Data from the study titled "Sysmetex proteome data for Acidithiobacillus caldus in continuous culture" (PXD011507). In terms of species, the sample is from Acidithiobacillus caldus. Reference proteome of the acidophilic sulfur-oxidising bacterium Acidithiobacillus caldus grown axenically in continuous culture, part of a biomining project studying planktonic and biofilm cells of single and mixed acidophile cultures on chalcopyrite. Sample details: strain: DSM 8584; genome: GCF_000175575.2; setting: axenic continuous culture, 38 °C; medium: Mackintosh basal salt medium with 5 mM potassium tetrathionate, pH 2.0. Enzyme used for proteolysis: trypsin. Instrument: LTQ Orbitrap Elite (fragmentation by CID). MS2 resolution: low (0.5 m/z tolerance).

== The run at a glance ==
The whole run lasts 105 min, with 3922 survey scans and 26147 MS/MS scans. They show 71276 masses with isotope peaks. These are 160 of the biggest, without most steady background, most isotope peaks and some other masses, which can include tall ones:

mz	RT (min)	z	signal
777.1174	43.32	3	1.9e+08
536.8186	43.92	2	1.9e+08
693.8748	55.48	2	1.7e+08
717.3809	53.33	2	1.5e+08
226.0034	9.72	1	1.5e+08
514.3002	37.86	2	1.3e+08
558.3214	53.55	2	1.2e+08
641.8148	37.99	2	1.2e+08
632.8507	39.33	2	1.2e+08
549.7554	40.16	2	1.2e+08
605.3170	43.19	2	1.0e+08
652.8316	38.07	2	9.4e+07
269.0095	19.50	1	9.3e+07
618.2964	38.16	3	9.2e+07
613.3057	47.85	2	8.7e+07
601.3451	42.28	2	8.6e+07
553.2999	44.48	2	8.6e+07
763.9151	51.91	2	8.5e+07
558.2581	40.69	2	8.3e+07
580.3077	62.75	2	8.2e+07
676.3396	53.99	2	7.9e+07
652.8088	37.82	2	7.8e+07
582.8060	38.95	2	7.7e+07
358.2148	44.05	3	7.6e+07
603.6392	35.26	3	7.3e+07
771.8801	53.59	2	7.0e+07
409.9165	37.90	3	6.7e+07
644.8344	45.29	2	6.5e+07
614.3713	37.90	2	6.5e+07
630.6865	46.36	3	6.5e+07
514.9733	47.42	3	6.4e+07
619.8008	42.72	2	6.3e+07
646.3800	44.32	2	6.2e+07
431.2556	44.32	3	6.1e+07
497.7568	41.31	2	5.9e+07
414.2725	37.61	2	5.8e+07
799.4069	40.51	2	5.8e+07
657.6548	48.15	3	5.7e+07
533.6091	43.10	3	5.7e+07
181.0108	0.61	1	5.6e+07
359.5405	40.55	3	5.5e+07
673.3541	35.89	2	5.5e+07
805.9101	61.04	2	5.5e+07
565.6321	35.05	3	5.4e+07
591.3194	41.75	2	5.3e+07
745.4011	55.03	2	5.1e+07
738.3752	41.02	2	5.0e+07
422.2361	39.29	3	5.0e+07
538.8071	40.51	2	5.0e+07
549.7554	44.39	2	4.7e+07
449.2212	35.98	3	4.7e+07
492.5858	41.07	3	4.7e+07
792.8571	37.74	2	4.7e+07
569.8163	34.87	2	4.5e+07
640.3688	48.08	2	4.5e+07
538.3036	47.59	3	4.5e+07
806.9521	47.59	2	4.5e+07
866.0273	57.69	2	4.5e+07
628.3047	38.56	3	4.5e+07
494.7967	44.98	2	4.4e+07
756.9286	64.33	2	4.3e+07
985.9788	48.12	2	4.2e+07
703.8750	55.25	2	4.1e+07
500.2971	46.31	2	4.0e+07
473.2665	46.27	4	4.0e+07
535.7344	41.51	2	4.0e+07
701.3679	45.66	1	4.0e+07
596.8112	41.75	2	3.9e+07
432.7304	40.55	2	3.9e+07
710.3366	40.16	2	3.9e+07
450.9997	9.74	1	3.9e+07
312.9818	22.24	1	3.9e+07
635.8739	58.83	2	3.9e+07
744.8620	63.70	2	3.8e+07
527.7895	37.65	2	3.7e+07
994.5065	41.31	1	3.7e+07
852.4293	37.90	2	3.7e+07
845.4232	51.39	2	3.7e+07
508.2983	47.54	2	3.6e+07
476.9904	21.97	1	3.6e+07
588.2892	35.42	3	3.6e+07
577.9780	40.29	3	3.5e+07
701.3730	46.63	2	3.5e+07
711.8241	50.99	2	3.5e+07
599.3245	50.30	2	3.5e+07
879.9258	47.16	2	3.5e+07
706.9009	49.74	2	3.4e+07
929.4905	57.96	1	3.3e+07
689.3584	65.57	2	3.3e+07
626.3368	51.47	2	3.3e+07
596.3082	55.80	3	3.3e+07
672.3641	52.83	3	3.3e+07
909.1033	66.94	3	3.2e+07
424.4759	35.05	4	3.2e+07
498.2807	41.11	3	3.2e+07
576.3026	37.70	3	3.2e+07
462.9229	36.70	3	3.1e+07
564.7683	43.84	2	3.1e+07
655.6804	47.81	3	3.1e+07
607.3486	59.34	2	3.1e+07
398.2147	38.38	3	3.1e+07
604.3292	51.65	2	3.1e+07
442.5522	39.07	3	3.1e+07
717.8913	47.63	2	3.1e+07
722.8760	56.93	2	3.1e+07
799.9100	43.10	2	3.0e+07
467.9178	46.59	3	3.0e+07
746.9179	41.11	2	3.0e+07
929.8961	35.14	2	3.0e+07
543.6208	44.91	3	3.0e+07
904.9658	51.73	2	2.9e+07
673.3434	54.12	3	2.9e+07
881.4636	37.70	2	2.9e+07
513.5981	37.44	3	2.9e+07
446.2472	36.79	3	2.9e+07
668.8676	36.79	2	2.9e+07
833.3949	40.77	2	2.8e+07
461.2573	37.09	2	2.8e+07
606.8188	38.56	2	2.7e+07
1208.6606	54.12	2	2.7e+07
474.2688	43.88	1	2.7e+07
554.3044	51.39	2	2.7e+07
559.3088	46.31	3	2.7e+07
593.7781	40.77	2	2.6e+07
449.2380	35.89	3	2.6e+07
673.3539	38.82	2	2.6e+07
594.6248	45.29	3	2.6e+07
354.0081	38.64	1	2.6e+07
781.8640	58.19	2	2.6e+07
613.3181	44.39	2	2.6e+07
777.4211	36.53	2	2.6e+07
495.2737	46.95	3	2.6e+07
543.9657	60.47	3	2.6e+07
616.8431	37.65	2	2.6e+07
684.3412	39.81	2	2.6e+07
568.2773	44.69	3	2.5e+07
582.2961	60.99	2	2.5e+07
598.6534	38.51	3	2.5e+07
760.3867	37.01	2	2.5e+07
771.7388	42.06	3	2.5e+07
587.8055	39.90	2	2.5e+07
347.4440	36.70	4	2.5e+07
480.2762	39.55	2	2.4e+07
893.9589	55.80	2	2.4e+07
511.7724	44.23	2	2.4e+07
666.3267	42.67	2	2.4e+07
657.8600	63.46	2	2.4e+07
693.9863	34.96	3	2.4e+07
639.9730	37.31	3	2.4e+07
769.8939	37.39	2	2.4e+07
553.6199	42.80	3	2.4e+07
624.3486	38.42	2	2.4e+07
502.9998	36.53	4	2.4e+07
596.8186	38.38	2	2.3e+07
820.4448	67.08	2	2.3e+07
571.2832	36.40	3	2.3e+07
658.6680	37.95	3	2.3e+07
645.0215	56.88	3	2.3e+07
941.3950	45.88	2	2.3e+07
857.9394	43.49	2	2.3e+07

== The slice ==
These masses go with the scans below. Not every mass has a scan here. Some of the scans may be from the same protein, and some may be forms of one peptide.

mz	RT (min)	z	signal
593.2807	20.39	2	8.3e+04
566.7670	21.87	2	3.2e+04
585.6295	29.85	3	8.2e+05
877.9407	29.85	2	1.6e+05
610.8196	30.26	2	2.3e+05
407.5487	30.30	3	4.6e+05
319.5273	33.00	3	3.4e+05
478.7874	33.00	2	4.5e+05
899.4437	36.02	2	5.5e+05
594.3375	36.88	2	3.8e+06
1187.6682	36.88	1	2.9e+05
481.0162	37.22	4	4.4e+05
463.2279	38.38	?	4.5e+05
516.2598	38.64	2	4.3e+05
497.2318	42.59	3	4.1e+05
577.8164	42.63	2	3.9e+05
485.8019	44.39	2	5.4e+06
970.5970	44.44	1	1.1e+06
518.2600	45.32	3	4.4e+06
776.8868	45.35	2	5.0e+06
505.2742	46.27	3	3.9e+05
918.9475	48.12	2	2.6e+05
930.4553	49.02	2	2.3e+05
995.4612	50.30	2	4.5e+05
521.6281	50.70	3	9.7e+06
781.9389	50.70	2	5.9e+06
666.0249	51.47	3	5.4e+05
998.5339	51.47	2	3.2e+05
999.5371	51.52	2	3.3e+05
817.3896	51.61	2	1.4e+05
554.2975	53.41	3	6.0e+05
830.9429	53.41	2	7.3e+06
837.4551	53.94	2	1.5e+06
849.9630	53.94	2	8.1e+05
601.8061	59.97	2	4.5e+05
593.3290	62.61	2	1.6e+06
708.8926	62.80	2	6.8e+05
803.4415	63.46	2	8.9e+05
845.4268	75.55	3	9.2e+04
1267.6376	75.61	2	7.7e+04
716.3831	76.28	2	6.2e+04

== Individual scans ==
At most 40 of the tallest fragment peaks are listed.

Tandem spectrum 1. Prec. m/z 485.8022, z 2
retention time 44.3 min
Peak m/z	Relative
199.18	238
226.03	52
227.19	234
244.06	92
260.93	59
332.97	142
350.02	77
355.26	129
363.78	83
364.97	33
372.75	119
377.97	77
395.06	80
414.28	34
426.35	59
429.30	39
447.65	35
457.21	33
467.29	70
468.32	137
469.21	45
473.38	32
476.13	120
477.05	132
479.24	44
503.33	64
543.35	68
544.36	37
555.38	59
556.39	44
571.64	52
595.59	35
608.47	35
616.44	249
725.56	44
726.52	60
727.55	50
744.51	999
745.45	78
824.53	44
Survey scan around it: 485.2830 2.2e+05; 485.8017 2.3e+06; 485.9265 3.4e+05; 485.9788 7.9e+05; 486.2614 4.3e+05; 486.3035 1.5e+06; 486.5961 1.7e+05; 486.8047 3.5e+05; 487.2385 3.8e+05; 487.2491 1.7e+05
Annotation: {"744.51": "y6", "616.44": "y5", "199.18": "a2", "227.19": "b2", "468.32": "b4", "477.05": "parent-H2O^2", "355.26": "b3", "372.75": "y6^2", "363.78": "y6-H2O^2", "745.45": "y6 M+1", "503.33": "y4", "726.52": "y6-H2O", "469.21": "b4 M+1", "824.53": "b7", "429.30": "y7^2"}
Likeliest peptide: LIQLNIEK (99%)
Protein: Chaperone protein ClpB (clpB, A0A1E7YLA4)

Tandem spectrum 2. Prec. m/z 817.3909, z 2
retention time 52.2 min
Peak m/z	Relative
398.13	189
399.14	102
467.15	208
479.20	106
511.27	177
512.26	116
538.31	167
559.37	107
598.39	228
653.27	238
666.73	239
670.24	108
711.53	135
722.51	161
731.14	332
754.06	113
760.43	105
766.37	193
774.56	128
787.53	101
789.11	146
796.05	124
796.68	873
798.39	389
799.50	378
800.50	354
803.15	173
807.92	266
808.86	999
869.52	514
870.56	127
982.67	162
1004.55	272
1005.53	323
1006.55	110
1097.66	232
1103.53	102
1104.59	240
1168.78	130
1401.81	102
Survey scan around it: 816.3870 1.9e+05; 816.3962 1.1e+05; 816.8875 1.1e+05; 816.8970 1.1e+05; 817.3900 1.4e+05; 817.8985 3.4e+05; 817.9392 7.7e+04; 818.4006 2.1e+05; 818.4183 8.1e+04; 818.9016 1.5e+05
Annotation: none
Likeliest peptide: no reliable match

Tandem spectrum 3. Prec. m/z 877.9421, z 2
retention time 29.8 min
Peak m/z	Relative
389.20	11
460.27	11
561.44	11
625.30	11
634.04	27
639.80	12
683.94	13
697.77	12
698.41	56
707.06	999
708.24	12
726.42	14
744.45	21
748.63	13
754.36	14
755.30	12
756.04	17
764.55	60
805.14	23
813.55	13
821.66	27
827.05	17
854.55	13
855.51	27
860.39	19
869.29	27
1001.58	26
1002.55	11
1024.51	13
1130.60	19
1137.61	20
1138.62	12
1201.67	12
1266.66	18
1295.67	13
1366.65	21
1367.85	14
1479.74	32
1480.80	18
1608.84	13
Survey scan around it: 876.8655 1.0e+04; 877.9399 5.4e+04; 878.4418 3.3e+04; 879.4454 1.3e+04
Annotation: {"707.06": "y12^2", "764.55": "y13^2", "1479.74": "b13", "821.66": "y14^2", "855.51": "y7-NH3", "1001.58": "y8", "805.14": "b14^2", "744.45": "y6", "1366.65": "b12", "1480.80": "b13 M+1", "754.36": "b7", "1295.67": "b11", "1002.55": "y8 M+1", "460.27": "y4"}
Likeliest peptide: INDPNAEEQRQALEK (99%)
Protein: Chaperone protein ClpB (clpB, A0A1E7YLA4)

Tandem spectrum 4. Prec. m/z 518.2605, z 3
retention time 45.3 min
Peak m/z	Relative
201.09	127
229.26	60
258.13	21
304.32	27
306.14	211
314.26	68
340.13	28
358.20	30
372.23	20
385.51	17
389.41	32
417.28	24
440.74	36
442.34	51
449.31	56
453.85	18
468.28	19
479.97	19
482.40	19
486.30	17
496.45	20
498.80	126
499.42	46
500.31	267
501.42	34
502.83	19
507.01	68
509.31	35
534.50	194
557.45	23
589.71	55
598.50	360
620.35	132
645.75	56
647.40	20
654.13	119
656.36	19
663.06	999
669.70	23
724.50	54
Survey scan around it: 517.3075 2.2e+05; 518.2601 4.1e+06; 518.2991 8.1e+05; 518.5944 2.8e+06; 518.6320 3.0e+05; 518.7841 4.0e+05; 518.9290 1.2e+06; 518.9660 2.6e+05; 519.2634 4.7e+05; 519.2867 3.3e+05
Annotation: {"663.06": "y12^2", "598.50": "y11^2", "534.50": "y10^2", "201.09": "a2", "498.80": "y9^2", "654.13": "y12-H2O^2 or y12-NH3^2", "229.26": "b2", "449.31": "y8^2", "509.31": "y5-H2O", "358.20": "b3", "340.13": "b3-H2O", "557.45": "b5", "258.13": "y2-H2O"}
Likeliest peptide: DLEQAVQELHGGEK (90%)
Protein: Chaperone protein ClpB (clpB, A0A1E7YLA4)

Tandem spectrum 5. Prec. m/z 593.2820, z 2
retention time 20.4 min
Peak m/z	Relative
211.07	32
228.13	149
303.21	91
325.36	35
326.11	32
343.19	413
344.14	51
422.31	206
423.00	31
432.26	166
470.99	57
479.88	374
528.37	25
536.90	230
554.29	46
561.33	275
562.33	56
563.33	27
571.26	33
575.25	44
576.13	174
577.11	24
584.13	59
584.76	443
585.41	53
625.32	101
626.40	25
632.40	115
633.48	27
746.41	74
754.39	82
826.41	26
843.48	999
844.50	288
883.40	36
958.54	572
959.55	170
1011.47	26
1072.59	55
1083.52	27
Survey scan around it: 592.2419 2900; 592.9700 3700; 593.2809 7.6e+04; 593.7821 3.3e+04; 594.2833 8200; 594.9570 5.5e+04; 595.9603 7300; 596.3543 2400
Compared with scan 3, this peptide measures about 569.32 Da lighter. The peaks in common include scan 3's b7. Moved by the same mass, divided by the ion's charge: that scan's y8 to 432.26 (y3 here), y13^2 to 479.88 (y8^2 here), y14^2 to 536.90 (y9^2 here).
Annotation: {"843.48": "y7", "958.54": "y8", "584.76": "parent-H2O^2", "343.19": "b3", "479.88": "y8^2", "844.50": "y7 M+1", "561.33": "y4", "536.90": "y9^2", "422.31": "b4-H2O or y7^2", "959.55": "y8 M+1", "432.26": "y3", "228.13": "b2", "632.40": "y5", "625.32": "b6", "303.21": "y2", "754.39": "b7", "746.41": "y6", "562.33": "y4 M+1", "1072.59": "y9", "554.29": "b5", "883.40": "b8", "211.07": "b2-NH3", "326.11": "b3-NH3", "633.48": "y5 M+1", "826.41": "y7-NH3", "1011.47": "b9", "626.40": "b6 M+1"}
Likeliest peptide: INDPNAEEQR (99%)
Protein: Chaperone protein ClpB (clpB, A0A1E7YLA4)

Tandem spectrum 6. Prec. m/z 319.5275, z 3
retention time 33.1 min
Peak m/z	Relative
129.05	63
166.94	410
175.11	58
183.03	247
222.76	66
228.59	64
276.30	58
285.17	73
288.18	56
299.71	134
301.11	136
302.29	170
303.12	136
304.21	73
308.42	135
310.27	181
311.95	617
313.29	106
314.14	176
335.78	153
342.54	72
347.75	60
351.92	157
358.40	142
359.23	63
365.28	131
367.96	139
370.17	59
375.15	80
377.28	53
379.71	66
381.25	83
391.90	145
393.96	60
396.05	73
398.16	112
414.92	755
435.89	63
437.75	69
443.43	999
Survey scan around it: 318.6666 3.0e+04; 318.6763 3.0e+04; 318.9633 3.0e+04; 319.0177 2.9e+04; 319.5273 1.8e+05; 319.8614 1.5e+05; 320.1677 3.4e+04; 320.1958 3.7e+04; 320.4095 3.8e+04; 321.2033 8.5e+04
Annotation: {"443.43": "y8^2", "414.92": "y7^2", "391.90": "b8^2", "299.71": "b6^2", "365.28": "y6^2", "129.05": "b2", "175.11": "y1", "288.18": "y2"}
Likeliest peptide: AGVRVDALR (85%)
Protein: Chaperone protein ClpB (clpB, A0A1E7YLA4)

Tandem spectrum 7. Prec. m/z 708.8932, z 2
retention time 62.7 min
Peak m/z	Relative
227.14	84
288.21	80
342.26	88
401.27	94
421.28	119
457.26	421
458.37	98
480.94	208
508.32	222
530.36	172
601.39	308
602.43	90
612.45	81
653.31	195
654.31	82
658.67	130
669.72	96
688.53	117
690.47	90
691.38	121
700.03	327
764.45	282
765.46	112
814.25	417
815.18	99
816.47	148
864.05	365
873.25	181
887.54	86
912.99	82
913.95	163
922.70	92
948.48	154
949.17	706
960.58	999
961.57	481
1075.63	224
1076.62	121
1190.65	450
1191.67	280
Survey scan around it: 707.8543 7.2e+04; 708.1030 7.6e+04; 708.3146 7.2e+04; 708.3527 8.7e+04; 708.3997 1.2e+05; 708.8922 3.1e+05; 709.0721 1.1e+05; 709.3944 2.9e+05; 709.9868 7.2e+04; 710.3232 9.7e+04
Annotation: {"960.58": "y8", "961.57": "y8 M+1", "1190.65": "y10", "457.26": "b4", "700.03": "parent-H2O^2", "601.39": "y5", "764.45": "y6", "1191.67": "y10 M+1", "1075.63": "y9", "480.94": "y8^2", "653.31": "b6", "530.36": "y4", "816.47": "b7", "1076.62": "y9 M+1", "765.46": "y6 M+1", "458.37": "b4 M+1", "401.27": "y3", "602.43": "y5 M+1", "342.26": "b3", "887.54": "b8", "227.14": "b2", "654.31": "b6 M+1", "288.21": "y2"}
Likeliest peptide: LLDDPVYAEILR (99%)
Protein: Phosphoenolpyruvate carboxylase (ppc, A0A1E7YJ84)

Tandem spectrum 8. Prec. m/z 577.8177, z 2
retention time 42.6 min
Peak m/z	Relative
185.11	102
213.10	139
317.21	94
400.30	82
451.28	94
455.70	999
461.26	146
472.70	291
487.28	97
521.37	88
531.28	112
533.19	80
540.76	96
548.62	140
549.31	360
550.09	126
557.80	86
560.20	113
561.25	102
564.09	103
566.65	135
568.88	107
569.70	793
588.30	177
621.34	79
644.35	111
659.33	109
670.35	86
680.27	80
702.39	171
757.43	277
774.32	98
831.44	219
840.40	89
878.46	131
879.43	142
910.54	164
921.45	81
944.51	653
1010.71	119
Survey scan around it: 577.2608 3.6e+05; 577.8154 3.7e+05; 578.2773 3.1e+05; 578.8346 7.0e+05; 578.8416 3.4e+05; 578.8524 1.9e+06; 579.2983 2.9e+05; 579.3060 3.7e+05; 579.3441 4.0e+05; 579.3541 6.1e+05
Annotation: {"569.70": "parent-NH3^2", "878.46": "y7", "568.88": "parent-H2O^2", "451.28": "y3", "521.37": "y8^2", "621.34": "y5"}
Likeliest peptide: LYEQGLIYR (90%)
Protein: Valine--tRNA ligase (valS, A0A1E7YPK0)

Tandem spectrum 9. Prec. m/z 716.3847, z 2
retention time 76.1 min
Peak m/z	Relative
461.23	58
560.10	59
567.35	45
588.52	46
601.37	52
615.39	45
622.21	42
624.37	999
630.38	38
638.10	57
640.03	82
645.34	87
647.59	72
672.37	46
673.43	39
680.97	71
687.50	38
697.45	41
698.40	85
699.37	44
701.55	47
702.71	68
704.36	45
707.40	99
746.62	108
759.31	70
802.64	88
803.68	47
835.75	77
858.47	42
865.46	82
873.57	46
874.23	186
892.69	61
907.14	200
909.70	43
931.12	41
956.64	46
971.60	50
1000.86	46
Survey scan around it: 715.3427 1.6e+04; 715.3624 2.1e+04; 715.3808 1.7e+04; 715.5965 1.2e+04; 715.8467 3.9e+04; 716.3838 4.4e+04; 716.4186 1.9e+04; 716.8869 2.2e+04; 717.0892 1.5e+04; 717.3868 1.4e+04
Annotation: {"624.37": "y10^2", "707.40": "parent-H2O^2", "865.46": "y7", "461.23": "y4", "971.60": "b8", "567.35": "b5", "630.38": "y5-NH3"}
Likeliest peptide: AIPWVFAWAQSR (90%)
Protein: Phosphoenolpyruvate carboxylase (ppc, A0A1E7YJ84)

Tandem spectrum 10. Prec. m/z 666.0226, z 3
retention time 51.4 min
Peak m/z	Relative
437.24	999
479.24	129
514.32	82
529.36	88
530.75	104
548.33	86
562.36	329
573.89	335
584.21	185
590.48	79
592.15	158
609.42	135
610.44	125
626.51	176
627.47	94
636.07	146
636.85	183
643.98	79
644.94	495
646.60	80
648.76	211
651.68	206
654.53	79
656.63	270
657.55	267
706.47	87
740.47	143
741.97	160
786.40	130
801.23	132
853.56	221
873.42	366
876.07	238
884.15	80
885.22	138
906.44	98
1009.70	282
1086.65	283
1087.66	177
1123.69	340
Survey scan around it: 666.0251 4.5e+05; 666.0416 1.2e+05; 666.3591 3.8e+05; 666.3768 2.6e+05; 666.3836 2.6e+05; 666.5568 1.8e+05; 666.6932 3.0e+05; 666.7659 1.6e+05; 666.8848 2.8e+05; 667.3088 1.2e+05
Annotation: {"437.24": "y8^2", "873.42": "y8", "1123.69": "b11", "562.36": "b11^2", "741.97": "y14^2", "906.44": "y17^2", "514.32": "b5", "590.48": "y5"}
Likeliest peptide: ALESLPKVEGVPGEVQMGR (90%)
Protein: Chaperone protein ClpB (clpB, A0A1E7YLA4)

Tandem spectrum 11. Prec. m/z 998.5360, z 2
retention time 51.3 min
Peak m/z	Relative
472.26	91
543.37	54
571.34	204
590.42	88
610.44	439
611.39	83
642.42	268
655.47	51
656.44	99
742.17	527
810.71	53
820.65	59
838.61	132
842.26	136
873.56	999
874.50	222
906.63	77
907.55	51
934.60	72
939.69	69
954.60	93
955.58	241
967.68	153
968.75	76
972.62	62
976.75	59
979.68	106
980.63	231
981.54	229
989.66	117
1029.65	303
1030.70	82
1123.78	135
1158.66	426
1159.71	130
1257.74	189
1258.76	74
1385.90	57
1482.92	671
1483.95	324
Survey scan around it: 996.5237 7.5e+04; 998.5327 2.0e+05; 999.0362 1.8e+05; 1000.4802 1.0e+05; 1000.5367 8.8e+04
The same neutral mass as scan 10, at another charge and at about the same time. Recurring here: scan 10's b11, y5, y8, y14^2 and y17^2.
Annotation: {"873.56": "y8", "1482.92": "y14", "742.17": "y14^2", "1158.66": "y11", "1483.95": "y14 M+1", "1029.65": "y10", "955.58": "y9-NH3", "874.50": "y8 M+1", "1257.74": "y12", "967.68": "b9", "842.26": "y16^2", "1123.78": "b11", "838.61": "b8", "1159.71": "y11 M+1", "989.66": "parent-H2O^2", "954.60": "y9-H2O", "590.42": "y5", "1030.70": "y10 M+1", "906.63": "y17^2", "968.75": "b9 M+1", "1258.76": "y12 M+1", "939.69": "a9", "972.62": "y9", "820.65": "b8-H2O", "1385.90": "y13", "810.71": "a8"}
Likeliest peptide: ALESLPKVEGVPGEVQMGR (99%)
Protein: Chaperone protein ClpB (clpB, A0A1E7YLA4)

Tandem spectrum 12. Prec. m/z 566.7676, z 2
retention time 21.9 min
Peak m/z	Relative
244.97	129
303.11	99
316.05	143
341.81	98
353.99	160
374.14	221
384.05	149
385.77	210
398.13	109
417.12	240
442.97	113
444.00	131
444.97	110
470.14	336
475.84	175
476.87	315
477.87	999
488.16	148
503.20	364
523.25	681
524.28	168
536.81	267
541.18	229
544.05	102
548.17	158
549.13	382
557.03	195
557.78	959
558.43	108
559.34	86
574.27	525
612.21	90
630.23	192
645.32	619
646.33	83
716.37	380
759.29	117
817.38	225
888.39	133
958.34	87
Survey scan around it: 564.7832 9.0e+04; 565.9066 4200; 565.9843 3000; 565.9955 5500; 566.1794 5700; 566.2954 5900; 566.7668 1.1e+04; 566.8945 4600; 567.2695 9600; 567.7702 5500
Annotation: {"557.78": "parent-H2O^2", "645.32": "y6", "574.27": "y5", "716.37": "y7", "503.20": "y4", "470.14": "b5-H2O", "417.12": "b4", "541.18": "b6-H2O", "817.38": "y8", "374.14": "y3", "630.23": "b7", "488.16": "b5", "316.05": "b3", "888.39": "y9", "244.97": "b2", "759.29": "b8", "303.11": "y2", "612.21": "b7-H2O", "958.34": "b10", "646.33": "y6 M+1"}
Likeliest peptide: DEATAAAEAQR (99%)
Protein: Valine--tRNA ligase (valS, A0A1E7YPK0)

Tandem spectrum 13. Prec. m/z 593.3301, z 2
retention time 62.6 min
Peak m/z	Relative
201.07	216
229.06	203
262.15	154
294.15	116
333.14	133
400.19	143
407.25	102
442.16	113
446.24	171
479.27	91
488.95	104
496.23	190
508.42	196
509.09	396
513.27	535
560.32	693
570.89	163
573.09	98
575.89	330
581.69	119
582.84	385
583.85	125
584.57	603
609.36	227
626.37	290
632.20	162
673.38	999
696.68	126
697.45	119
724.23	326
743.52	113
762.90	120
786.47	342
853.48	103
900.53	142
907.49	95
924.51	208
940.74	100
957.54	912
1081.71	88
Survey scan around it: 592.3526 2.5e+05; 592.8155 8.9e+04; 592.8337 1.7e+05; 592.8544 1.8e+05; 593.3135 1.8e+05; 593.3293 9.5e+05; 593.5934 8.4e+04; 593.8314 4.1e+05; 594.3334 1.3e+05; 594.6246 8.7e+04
Annotation: {"673.38": "y6", "957.54": "y9", "560.32": "y5", "584.57": "parent-H2O^2", "513.27": "b5", "786.47": "y7", "626.37": "b6", "609.36": "b6-NH3", "201.07": "a2", "924.51": "b9", "229.06": "b2", "496.23": "b5-NH3", "446.24": "y4", "262.15": "y2", "400.19": "b4", "900.53": "y8", "333.14": "y3", "853.48": "b8", "907.49": "b9-NH3", "479.27": "y9^2"}
Likeliest peptide: DLGNLLNLADK (99%)
Protein: Chaperone protein ClpB (clpB, A0A1E7YLA4)

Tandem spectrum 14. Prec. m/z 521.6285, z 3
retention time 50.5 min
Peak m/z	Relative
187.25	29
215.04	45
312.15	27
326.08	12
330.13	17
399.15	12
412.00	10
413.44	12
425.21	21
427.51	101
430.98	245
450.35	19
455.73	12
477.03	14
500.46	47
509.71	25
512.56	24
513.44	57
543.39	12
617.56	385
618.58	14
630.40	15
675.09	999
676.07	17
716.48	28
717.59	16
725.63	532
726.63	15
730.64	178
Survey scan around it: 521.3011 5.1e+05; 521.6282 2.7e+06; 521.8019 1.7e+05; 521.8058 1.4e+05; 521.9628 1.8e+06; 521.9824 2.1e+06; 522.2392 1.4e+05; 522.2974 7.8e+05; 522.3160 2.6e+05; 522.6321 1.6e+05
Annotation: {"675.09": "y13^2", "725.63": "y14^2", "617.56": "y12^2", "427.51": "y8^2", "215.04": "b2", "187.25": "a2", "716.48": "y14-H2O^2"}
Likeliest peptide: ITDPALVAAAQLSHR (99%)
Protein: Chaperone protein ClpB (clpB, A0A1E7YLA4)

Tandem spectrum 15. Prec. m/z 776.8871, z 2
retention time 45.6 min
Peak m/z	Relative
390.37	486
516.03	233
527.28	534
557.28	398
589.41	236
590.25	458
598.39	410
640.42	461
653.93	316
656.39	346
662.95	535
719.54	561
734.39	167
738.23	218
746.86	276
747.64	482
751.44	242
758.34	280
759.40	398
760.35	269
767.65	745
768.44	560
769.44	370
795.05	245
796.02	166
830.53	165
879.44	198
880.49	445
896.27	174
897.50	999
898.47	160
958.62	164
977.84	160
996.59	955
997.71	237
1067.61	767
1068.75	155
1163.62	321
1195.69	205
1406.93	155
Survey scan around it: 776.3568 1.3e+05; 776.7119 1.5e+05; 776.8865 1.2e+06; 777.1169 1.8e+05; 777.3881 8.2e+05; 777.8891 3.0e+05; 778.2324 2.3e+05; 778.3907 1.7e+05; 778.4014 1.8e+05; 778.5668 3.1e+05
Same neutral mass as scan 4, at another charge and at about the same time. Shared peaks include that scan's b5, y11^2 and y12^2.
Annotation: {"897.50": "y8", "996.59": "y9", "1067.61": "y10", "767.65": "parent-H2O^2", "719.54": "y13^2", "662.95": "y12^2", "527.28": "y5", "390.37": "y4", "640.42": "y6", "598.39": "y11^2", "557.28": "b5", "769.44": "y7", "656.39": "b6", "1163.62": "b10", "751.44": "y7-H2O", "997.71": "y9 M+1", "589.41": "y11-H2O^2", "1195.69": "y11", "879.44": "y8-H2O", "898.47": "y8 M+1", "1068.75": "y10 M+1"}
Likeliest peptide: DLEQAVQELHGGEK (99%)
Protein: Chaperone protein ClpB (clpB, A0A1E7YLA4)

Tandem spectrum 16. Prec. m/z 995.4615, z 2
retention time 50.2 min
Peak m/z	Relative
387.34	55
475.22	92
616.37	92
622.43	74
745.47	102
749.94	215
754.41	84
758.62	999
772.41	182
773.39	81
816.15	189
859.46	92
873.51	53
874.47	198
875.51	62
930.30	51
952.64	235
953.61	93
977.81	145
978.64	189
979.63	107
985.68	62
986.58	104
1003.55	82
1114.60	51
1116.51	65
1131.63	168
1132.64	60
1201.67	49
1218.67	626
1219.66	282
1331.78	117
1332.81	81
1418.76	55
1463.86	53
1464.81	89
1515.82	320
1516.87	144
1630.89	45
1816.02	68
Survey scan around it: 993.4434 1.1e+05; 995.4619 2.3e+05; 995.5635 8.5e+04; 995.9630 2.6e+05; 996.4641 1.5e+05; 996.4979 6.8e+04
Annotation: {"758.62": "y13^2", "1218.67": "y10", "1515.82": "y13", "1219.66": "y10 M+1", "874.47": "y7", "816.15": "y14^2", "772.41": "b7", "1131.63": "y9", "1516.87": "y13 M+1", "1331.78": "y11", "986.58": "parent-H2O^2", "745.47": "y6", "616.37": "y5", "859.46": "b8", "475.22": "b4", "754.41": "b7-H2O", "1003.55": "y8", "773.39": "b7 M+1", "1332.81": "y11 M+1", "1816.02": "b16", "1116.51": "b10", "985.68": "y8-H2O", "875.51": "y7 M+1", "1132.64": "y9 M+1", "1418.76": "y12", "387.34": "y3", "873.51": "y15^2", "1114.60": "y9-NH3", "930.30": "y16^2", "1201.67": "y10-NH3", "1630.89": "y14"}
Likeliest peptide: MLDDPSLSQEEENDVLR (99%)
Protein: Phosphoenolpyruvate carboxylase (ppc, A0A1E7YJ84)

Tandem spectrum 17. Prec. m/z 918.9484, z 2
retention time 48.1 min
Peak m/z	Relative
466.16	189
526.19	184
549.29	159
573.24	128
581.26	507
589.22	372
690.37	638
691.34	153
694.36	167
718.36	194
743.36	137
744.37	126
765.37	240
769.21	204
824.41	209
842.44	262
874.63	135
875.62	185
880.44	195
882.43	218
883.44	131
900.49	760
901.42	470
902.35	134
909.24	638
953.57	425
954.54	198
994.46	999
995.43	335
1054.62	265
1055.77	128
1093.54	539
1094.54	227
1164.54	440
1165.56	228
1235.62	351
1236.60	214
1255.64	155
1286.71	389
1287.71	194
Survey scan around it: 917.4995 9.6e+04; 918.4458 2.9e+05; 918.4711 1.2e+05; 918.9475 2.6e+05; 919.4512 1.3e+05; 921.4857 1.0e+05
Annotation: {"994.46": "y8", "909.24": "parent-H2O^2", "1093.54": "y9", "581.26": "y4", "1164.54": "y10", "1235.62": "y11", "995.43": "y8 M+1", "842.44": "b8", "765.37": "y6", "1165.56": "y10 M+1", "1094.54": "y9 M+1", "1236.60": "y11 M+1", "824.41": "b8-H2O", "880.44": "y7", "466.16": "y3", "694.36": "y5", "1255.64": "b12", "743.36": "b7", "573.24": "a5"}
Likeliest peptide: LQETEAAVNDAIDQYR with an M+1 precursor (99%)
Protein: Valine--tRNA ligase (valS, A0A1E7YPK0)

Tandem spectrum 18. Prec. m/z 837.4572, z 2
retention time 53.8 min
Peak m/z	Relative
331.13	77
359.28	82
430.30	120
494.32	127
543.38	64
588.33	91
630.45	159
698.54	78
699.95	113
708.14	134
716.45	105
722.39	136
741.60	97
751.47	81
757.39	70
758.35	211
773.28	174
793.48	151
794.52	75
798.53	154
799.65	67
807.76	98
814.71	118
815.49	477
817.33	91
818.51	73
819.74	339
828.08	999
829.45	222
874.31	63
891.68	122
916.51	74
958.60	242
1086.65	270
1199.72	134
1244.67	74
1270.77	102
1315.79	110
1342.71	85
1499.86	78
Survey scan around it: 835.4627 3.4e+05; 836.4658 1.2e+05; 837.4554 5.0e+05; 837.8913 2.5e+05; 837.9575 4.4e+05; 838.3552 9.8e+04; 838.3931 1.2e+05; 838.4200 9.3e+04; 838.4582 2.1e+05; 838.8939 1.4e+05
Annotation: {"828.08": "parent-H2O^2", "1086.65": "y10", "958.60": "y9", "829.45": "y8", "630.45": "y6", "1199.72": "y11", "430.30": "y4", "699.95": "y13^2", "1315.79": "b12", "716.45": "b6", "1270.77": "y12", "588.33": "b5", "359.28": "y3", "1499.86": "b14", "698.54": "b6-H2O", "916.51": "b8", "1244.67": "b11", "543.38": "y5"}
Likeliest peptide: FQQALQEAQSLALAR (99%)
Protein: Chaperone protein ClpB (clpB, A0A1E7YLA4)

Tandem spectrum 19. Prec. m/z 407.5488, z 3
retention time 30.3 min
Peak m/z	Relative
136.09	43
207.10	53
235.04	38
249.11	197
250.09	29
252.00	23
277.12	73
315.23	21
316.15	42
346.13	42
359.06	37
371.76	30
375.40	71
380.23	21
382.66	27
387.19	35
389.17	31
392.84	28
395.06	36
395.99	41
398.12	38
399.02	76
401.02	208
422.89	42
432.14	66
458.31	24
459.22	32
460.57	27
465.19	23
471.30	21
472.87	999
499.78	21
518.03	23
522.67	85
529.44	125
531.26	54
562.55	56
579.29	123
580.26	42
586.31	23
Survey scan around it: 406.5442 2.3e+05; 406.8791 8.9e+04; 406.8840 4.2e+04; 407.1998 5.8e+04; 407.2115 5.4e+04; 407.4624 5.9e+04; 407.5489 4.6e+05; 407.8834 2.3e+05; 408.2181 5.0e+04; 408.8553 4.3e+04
Annotation: {"472.87": "y8^2", "249.11": "a2", "529.44": "y9^2", "277.12": "b2", "586.31": "y5"}
Likeliest peptide: YISDRNLPDK (98%)
Protein: Chaperone protein ClpB (clpB, A0A1E7YLA4)

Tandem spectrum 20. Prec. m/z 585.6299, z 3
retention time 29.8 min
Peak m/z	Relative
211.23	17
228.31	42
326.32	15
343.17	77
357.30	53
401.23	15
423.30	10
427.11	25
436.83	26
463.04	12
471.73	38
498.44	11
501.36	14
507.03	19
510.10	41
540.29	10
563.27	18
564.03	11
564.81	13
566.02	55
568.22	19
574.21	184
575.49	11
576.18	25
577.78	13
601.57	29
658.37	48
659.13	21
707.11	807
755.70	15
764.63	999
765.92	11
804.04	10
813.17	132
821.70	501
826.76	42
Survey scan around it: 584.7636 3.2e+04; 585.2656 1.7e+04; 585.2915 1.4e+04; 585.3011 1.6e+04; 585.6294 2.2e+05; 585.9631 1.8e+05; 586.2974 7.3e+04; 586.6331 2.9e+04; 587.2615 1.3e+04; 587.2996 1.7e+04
Same neutral mass as scan 3, at another charge and at about the same time. Recurring here: scan 3's y12^2, y13^2 and y14^2.
Annotation: {"764.63": "y13^2", "707.11": "y12^2", "821.70": "y14^2", "813.17": "y14-NH3^2", "343.17": "b3", "566.02": "y9^2", "658.37": "y11^2", "228.31": "b2", "510.10": "y13^3", "471.73": "y12^3", "601.57": "y10^2", "436.83": "y7^2"}
Likeliest peptide: INDPNAEEQRQALEK (99%)
Protein: Chaperone protein ClpB (clpB, A0A1E7YLA4)

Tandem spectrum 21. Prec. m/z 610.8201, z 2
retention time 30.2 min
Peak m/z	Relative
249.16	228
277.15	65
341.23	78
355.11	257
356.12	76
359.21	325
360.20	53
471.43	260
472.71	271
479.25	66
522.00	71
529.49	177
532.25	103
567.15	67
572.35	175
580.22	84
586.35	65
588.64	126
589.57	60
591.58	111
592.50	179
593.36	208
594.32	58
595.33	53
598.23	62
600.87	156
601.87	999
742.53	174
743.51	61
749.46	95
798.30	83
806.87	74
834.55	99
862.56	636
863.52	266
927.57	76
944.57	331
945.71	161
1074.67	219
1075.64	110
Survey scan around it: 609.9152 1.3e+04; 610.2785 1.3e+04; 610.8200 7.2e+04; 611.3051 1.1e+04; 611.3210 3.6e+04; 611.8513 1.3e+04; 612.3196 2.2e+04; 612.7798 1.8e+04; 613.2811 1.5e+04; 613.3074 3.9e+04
Same neutral mass as scan 19, at another charge and at about the same time. Recurring here: scan 19's b2, y5 and y9^2.
Annotation: {"601.87": "parent-H2O^2", "862.56": "b7", "944.57": "y8", "359.21": "y3", "863.52": "b7 M+1", "249.16": "a2", "1074.67": "b9", "529.49": "y9^2", "742.53": "y6", "945.71": "y8 M+1", "1075.64": "b9 M+1", "834.55": "a7", "749.46": "b6", "341.23": "y3-H2O", "927.57": "y8-NH3", "479.25": "b4", "586.35": "y5", "277.15": "b2", "743.51": "y6 M+1", "360.20": "y3 M+1"}
Likeliest peptide: YISDRNLPDK (99%)
Protein: Chaperone protein ClpB (clpB, A0A1E7YLA4)

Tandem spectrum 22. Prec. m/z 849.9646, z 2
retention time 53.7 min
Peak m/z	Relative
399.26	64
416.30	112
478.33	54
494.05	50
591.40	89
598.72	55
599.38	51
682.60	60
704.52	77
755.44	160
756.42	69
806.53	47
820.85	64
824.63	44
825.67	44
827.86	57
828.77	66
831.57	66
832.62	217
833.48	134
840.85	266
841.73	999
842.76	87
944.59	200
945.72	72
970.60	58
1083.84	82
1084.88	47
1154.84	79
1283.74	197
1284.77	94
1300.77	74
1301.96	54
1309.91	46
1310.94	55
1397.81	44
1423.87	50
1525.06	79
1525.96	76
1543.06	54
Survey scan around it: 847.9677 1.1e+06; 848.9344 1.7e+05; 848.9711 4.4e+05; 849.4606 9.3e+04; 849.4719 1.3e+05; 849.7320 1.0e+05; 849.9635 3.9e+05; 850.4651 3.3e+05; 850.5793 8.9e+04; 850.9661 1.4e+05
Annotation: {"840.85": "parent-H2O^2", "944.59": "y8", "1283.74": "b11", "755.44": "b6", "416.30": "y3", "1284.77": "b11 M+1", "1083.84": "b9", "1154.84": "b10", "1300.77": "y11", "945.72": "y8 M+1", "756.42": "b6 M+1", "970.60": "b8", "1301.96": "y11 M+1", "599.38": "y5-NH3", "1084.88": "b9 M+1", "824.63": "b7-H2O"}
Likeliest peptide: RLENLESQIAELQR (99%)
Protein: Chaperone protein ClpB (clpB, A0A1E7YLA4)

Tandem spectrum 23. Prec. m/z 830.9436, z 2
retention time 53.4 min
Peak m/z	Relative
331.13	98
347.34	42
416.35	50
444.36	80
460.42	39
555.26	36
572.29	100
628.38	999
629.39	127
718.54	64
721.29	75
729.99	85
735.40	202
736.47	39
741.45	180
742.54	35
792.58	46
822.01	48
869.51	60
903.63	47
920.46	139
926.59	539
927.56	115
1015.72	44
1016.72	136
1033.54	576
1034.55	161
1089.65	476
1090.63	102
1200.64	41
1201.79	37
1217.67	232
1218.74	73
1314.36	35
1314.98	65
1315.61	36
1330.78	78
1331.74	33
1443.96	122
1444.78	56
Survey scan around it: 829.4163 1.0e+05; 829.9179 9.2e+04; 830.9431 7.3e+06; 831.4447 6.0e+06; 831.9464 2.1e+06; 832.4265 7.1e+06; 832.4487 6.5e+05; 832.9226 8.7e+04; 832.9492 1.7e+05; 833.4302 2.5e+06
Annotation: {"628.38": "y6", "1033.54": "b9", "926.59": "y9", "1089.65": "y10", "1217.67": "y11", "735.40": "b6", "741.45": "y7", "1034.55": "b9 M+1", "920.46": "b8", "629.39": "y6 M+1", "1443.96": "b13", "927.56": "y9 M+1", "1090.63": "y10 M+1", "572.29": "b5", "331.13": "b3", "729.99": "y13^2", "444.36": "b4", "1330.78": "y12", "1218.74": "y11 M+1", "718.54": "b6-NH3", "869.51": "y8", "1444.78": "b13 M+1", "416.35": "a4", "822.01": "parent-H2O^2", "792.58": "b7", "347.34": "y3", "1200.64": "y11-NH3", "460.42": "y4", "736.47": "b6 M+1", "1201.79": "y11-NH3 M+1", "555.26": "b5-NH3", "742.54": "y7 M+1", "1331.74": "y12 M+1"}
Likeliest peptide: MAQIQYGQIPALEAK (99%)
Protein: Chaperone protein ClpB (clpB, A0A1E7YLA4)

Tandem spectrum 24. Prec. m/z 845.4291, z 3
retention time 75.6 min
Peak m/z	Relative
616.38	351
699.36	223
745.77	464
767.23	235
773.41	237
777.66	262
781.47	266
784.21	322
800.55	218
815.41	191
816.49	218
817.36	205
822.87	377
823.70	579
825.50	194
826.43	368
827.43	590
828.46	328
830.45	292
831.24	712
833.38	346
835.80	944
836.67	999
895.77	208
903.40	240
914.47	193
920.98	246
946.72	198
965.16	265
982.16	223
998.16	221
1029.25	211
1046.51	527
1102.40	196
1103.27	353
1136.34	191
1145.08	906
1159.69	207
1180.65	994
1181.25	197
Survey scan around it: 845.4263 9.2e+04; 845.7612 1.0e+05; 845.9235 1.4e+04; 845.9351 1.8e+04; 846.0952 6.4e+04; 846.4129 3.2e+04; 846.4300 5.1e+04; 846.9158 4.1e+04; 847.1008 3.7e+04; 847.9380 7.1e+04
Annotation: {"1180.65": "b22^2", "1145.08": "b21^2", "831.24": "y15^2", "616.38": "y5", "903.40": "b17^2", "825.50": "y7-NH3", "1136.34": "b21-H2O^2"}
Likeliest peptide: LSQQLDGMDYAAAQAELLEQIAR (60%)
Protein: ATP synthase epsilon chain (atpC, A0A1E7YJA4), if the peptide is right

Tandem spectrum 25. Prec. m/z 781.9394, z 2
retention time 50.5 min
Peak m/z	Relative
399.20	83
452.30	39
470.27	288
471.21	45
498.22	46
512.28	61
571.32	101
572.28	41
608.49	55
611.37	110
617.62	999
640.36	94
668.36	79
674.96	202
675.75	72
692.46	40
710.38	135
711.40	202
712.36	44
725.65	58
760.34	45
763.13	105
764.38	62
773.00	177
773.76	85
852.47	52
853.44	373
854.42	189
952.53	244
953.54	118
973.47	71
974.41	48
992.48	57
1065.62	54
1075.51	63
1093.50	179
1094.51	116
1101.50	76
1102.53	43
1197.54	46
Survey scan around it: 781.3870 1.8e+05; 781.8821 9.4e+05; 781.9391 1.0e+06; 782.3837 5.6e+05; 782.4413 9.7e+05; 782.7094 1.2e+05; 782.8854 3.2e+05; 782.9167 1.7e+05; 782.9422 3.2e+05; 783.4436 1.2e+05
Annotation: {"617.62": "y12^2", "853.44": "y8", "470.27": "a5", "952.53": "y9", "674.96": "y13^2", "711.40": "y6", "854.42": "y8 M+1", "773.00": "parent-H2O^2", "710.38": "b7", "953.54": "y9 M+1", "611.37": "b6", "640.36": "y5", "399.20": "y3", "764.38": "y7-H2O", "512.28": "y4", "1065.62": "y10", "852.47": "b9", "498.22": "b5", "712.36": "y6 M+1", "692.46": "b7-H2O"}
Likeliest peptide: ITDPALVAAAQLSHR (99%)
Protein: Chaperone protein ClpB (clpB, A0A1E7YLA4)

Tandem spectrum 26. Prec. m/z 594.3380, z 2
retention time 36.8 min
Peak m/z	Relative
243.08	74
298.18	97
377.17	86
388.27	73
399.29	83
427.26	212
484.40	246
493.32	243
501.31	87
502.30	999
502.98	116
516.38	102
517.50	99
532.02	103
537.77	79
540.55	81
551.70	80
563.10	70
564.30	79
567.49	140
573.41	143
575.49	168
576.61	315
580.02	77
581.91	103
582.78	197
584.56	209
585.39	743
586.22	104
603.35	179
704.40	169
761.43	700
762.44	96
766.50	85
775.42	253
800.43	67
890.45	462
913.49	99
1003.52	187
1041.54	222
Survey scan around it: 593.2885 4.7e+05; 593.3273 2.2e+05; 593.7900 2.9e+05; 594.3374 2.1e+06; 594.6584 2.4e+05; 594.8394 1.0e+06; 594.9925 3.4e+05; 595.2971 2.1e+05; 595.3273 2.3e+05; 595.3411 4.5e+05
Annotation: {"502.30": "y9^2", "761.43": "y7", "890.45": "y8", "484.40": "b5", "493.32": "y9-H2O^2", "1041.54": "b10", "427.26": "b4", "1003.52": "y9", "603.35": "y5", "704.40": "y6", "516.38": "y4", "913.49": "b9", "298.18": "b3", "762.44": "y7 M+1", "399.29": "a4", "537.77": "y10^2", "388.27": "y3", "800.43": "b8"}
Likeliest peptide: LAIEGTSQIQK (99%)
Protein: Chaperone protein ClpB (clpB, A0A1E7YLA4)

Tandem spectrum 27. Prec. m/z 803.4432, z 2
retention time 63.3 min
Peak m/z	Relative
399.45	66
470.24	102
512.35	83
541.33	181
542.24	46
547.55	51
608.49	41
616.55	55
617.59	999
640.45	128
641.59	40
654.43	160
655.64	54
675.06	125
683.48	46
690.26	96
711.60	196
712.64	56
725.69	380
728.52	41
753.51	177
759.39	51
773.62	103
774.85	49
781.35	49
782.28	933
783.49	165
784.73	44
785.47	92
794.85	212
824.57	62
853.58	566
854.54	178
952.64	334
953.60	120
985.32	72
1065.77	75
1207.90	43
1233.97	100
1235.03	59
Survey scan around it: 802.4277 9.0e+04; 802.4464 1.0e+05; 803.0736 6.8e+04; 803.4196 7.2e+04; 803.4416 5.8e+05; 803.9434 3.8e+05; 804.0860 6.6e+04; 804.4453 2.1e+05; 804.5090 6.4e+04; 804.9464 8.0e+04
Compared with scan 25, this peptide measures about 43.01 Da heavier. The peaks in common include scan 25's y4, y5, y6, y8, y9, y10, y12^2 and y13^2. Moved by the same mass: scan 25's b5 to 541.33, b6 to 654.43, b7 to 753.51.
Annotation: {"617.59": "y12^2", "853.58": "y8", "725.69": "y14^2", "952.64": "y9", "794.85": "parent-H2O^2", "711.60": "y6", "541.33": "b5", "854.54": "y8 M+1", "753.51": "b7", "654.43": "b6", "640.45": "y5", "675.06": "y13^2", "953.60": "y9 M+1", "470.24": "b4", "1233.97": "y12", "512.35": "y4", "1065.77": "y10", "399.45": "y3", "824.57": "b8", "1235.03": "y12 M+1", "712.64": "y6 M+1", "542.24": "b5 M+1", "1207.90": "b12", "608.49": "y12-H2O^2", "641.59": "y5 M+1"}
Likeliest peptide: (carb)-ITDPALVAAAQLSHR (90%)
Protein: Chaperone protein ClpB (clpB, A0A1E7YLA4)

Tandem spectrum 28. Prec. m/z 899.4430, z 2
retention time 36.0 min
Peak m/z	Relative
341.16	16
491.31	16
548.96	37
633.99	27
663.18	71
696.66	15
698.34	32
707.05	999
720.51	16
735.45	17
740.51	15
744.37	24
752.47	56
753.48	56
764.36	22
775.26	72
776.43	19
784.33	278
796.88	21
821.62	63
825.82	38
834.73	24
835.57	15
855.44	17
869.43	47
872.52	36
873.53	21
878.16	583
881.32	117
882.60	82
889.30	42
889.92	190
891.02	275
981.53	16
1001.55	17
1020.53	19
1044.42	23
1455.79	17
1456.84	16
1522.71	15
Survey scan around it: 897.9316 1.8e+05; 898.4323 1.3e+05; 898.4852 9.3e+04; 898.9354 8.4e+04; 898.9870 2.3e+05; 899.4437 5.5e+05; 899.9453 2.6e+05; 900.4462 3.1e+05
Against scan 3, this peptide measures about 43.00 Da heavier. The peaks in common include that scan's y6, y12^2, y13^2 and y14^2. Shifted by that mass: scan 3's b13 to 1522.71.
Annotation: {"707.05": "y12^2", "821.62": "y14^2", "872.52": "y7", "744.37": "y6", "764.36": "y13^2", "873.53": "y7 M+1", "1522.71": "b13"}
Likeliest peptide: (carb)-INDPNAEEQRQALEK (85%)
Protein: Chaperone protein ClpB (clpB, A0A1E7YLA4)

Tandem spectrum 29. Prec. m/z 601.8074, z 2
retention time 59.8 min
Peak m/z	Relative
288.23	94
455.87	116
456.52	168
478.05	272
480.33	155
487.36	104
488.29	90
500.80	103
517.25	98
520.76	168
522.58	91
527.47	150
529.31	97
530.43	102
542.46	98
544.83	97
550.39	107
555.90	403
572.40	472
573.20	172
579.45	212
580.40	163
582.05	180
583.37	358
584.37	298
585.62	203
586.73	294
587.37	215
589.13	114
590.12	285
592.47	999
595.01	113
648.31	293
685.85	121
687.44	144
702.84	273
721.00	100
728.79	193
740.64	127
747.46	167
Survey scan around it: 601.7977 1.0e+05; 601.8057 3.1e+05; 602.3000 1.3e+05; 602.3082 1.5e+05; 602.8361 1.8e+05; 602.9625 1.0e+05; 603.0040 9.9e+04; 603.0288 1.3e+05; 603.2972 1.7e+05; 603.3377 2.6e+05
Annotation: {"592.47": "parent-H2O^2", "648.31": "y6", "747.46": "y7"}
Likeliest peptide: (carb)-AIDLVDEAASR (30%)
Protein: Chaperone protein ClpB (clpB, A0A1E7YLA4), if the peptide is right

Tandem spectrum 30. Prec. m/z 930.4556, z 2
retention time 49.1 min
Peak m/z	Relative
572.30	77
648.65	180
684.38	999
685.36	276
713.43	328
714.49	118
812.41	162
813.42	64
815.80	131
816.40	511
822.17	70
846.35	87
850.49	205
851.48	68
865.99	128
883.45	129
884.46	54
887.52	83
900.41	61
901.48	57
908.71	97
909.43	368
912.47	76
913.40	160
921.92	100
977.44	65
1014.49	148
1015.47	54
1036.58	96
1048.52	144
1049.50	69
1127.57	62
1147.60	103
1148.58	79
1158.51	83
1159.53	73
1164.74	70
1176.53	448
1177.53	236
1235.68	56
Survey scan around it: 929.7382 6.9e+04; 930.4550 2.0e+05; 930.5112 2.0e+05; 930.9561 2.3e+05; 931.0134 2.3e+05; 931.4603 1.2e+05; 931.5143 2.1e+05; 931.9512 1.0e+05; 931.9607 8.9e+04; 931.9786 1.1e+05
Annotation: {"684.38": "y6", "1176.53": "b12", "685.36": "y6 M+1", "1177.53": "b12 M+1", "812.41": "y7", "1014.49": "y9", "1048.52": "b11", "883.45": "y8", "846.35": "b9", "1158.51": "b12-H2O", "1049.50": "b11 M+1", "977.44": "b10", "813.42": "y7 M+1", "1127.57": "y10", "884.46": "y8 M+1", "1015.47": "y9 M+1"}
Likeliest peptide: GGGPTYEAIMAQPPDTVR (90%)
Protein: Phosphoenolpyruvate carboxylase (ppc, A0A1E7YJ84)

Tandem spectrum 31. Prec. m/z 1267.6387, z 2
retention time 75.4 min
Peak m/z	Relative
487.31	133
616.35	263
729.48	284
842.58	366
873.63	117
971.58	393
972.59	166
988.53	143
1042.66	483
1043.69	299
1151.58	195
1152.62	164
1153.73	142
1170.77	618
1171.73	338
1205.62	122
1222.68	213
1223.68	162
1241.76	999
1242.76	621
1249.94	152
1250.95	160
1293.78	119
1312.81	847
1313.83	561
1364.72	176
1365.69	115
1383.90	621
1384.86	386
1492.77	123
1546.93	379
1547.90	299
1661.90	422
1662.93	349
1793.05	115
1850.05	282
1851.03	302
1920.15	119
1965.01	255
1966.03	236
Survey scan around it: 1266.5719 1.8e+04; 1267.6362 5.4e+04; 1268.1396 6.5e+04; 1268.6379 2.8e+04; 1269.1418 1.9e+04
Annotation: {"1241.76": "y11", "1312.81": "y12", "1242.76": "y11 M+1", "1383.90": "y13", "1170.77": "y10", "1313.83": "y12 M+1", "1042.66": "y9", "1661.90": "y15", "971.58": "y8", "1384.86": "y13 M+1", "1546.93": "y14", "842.58": "y7", "1662.93": "y15 M+1", "1171.73": "y10 M+1", "1851.03": "y17 M+1", "1547.90": "y14 M+1", "1043.69": "y9 M+1", "729.48": "y6", "1850.05": "y17", "616.35": "y5", "1965.01": "y18", "1966.03": "y18 M+1", "1222.68": "b11", "1151.58": "b10", "1364.72": "b13", "972.59": "y8 M+1", "1152.62": "b10 M+1", "1223.68": "b11 M+1", "988.53": "b9", "487.31": "y4", "1492.77": "b14", "1205.62": "b11-NH3", "1293.78": "b12", "873.63": "b8", "1365.69": "b13 M+1", "1793.05": "y16"}
Likeliest peptide: LSQQLDGMDYAAAQAELLEQIAR (99%)
Protein: ATP synthase epsilon chain (atpC, A0A1E7YJA4)

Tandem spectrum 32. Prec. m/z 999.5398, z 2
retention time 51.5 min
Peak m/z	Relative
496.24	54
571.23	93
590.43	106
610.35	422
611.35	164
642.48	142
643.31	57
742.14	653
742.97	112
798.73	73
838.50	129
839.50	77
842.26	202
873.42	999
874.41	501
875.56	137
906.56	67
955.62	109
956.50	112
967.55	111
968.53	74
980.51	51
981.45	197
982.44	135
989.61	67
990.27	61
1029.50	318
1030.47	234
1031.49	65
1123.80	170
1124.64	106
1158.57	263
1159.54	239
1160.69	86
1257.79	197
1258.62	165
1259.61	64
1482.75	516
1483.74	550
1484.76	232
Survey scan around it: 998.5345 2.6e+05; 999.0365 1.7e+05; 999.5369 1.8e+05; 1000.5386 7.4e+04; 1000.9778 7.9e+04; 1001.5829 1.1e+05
Annotation: {"873.42": "y8", "742.14": "y14^2", "1483.74": "y14 M+1", "1482.75": "y14", "874.41": "y8 M+1", "1029.50": "y10", "1158.57": "y11", "1159.54": "y11 M+1", "1030.47": "y10 M+1", "842.26": "y16^2", "1257.79": "y12", "1258.62": "y12 M+1", "611.35": "b6", "838.50": "b8", "967.55": "b9", "590.43": "y5", "839.50": "b8 M+1", "968.53": "b9 M+1", "798.73": "y15^2", "906.56": "y17^2", "989.61": "parent-H2O^2", "990.27": "parent-NH3^2", "496.24": "b5-H2O"}
Likeliest peptide: ALESLPKVEGVPGEVQMGR with an M+2 precursor (99%)
Protein: Chaperone protein ClpB (clpB, A0A1E7YLA4)

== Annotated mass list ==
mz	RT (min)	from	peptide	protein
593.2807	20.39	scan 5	INDPNAEEQR	clpB
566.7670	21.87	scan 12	DEATAAAEAQR	valS
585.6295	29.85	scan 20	INDPNAEEQRQALEK	clpB
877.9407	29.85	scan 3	INDPNAEEQRQALEK	clpB
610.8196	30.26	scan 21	YISDRNLPDK	clpB
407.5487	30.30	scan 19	YISDRNLPDK	clpB
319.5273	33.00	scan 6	AGVRVDALR	clpB
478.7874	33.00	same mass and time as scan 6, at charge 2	AGVRVDALR	clpB
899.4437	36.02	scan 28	(carb)-INDPNAEEQRQALEK	clpB
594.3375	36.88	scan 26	LAIEGTSQIQK	clpB
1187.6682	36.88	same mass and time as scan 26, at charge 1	LAIEGTSQIQK	clpB
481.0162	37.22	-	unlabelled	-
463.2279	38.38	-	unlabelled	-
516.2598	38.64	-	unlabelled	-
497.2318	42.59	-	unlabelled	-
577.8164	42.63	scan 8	LYEQGLIYR	valS
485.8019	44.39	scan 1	LIQLNIEK	clpB
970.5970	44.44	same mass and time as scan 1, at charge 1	LIQLNIEK	clpB
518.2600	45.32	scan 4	DLEQAVQELHGGEK	clpB
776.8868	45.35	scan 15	DLEQAVQELHGGEK	clpB
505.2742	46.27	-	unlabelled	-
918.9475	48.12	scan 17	LQETEAAVNDAIDQYR with an M+1 precursor	valS
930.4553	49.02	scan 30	GGGPTYEAIMAQPPDTVR	ppc
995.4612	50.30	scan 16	MLDDPSLSQEEENDVLR	ppc
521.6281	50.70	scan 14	ITDPALVAAAQLSHR	clpB
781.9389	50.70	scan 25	ITDPALVAAAQLSHR	clpB
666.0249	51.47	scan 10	ALESLPKVEGVPGEVQMGR	clpB
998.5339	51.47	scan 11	ALESLPKVEGVPGEVQMGR	clpB
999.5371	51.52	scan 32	ALESLPKVEGVPGEVQMGR with an M+2 precursor	clpB
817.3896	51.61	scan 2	unlabelled	-
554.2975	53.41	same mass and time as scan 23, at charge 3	MAQIQYGQIPALEAK	clpB
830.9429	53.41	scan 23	MAQIQYGQIPALEAK	clpB
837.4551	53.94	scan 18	FQQALQEAQSLALAR	clpB
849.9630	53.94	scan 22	RLENLESQIAELQR	clpB
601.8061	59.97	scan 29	(carb)-AIDLVDEAASR (only a guess)	clpB, if the peptide is right
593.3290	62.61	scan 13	DLGNLLNLADK	clpB
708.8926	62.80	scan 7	LLDDPVYAEILR	ppc
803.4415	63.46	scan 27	(carb)-ITDPALVAAAQLSHR	clpB
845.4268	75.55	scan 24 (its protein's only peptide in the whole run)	LSQQLDGMDYAAAQAELLEQIAR (uncertain)	atpC, if the peptide is right (rests on one peptide)
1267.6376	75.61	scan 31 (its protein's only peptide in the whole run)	LSQQLDGMDYAAAQAELLEQIAR	atpC (rests on one peptide)
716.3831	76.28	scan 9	AIPWVFAWAQSR	ppc

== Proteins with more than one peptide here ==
- Scans 1, 3, 4, 5, 6, 10, 11, 13, 14, 15, 18, 19, 20, 21, 22, 23, 25, 26, 27, 28 and 32: 13 peptides of Chaperone protein ClpB (clpB, A0A1E7YLA4). These scans cover residues 10-24, 53-61, 67-96, 135-163, 365-389, 419-426, 440-453, 467-477 and 498-512 of its 865 residues. Scan 29 may belong here too.
- Scans 7, 9, 16 and 30: 4 peptides of Phosphoenolpyruvate carboxylase (ppc, A0A1E7YJ84). These scans cover residues 169-185, 559-570, 629-646 and 759-770 of its 930 residues.
- Scans 8, 12 and 17: 3 peptides of Valine--tRNA ligase (valS, A0A1E7YPK0). These scans cover residues 161-169, 439-449 and 664-679 of its 938 residues.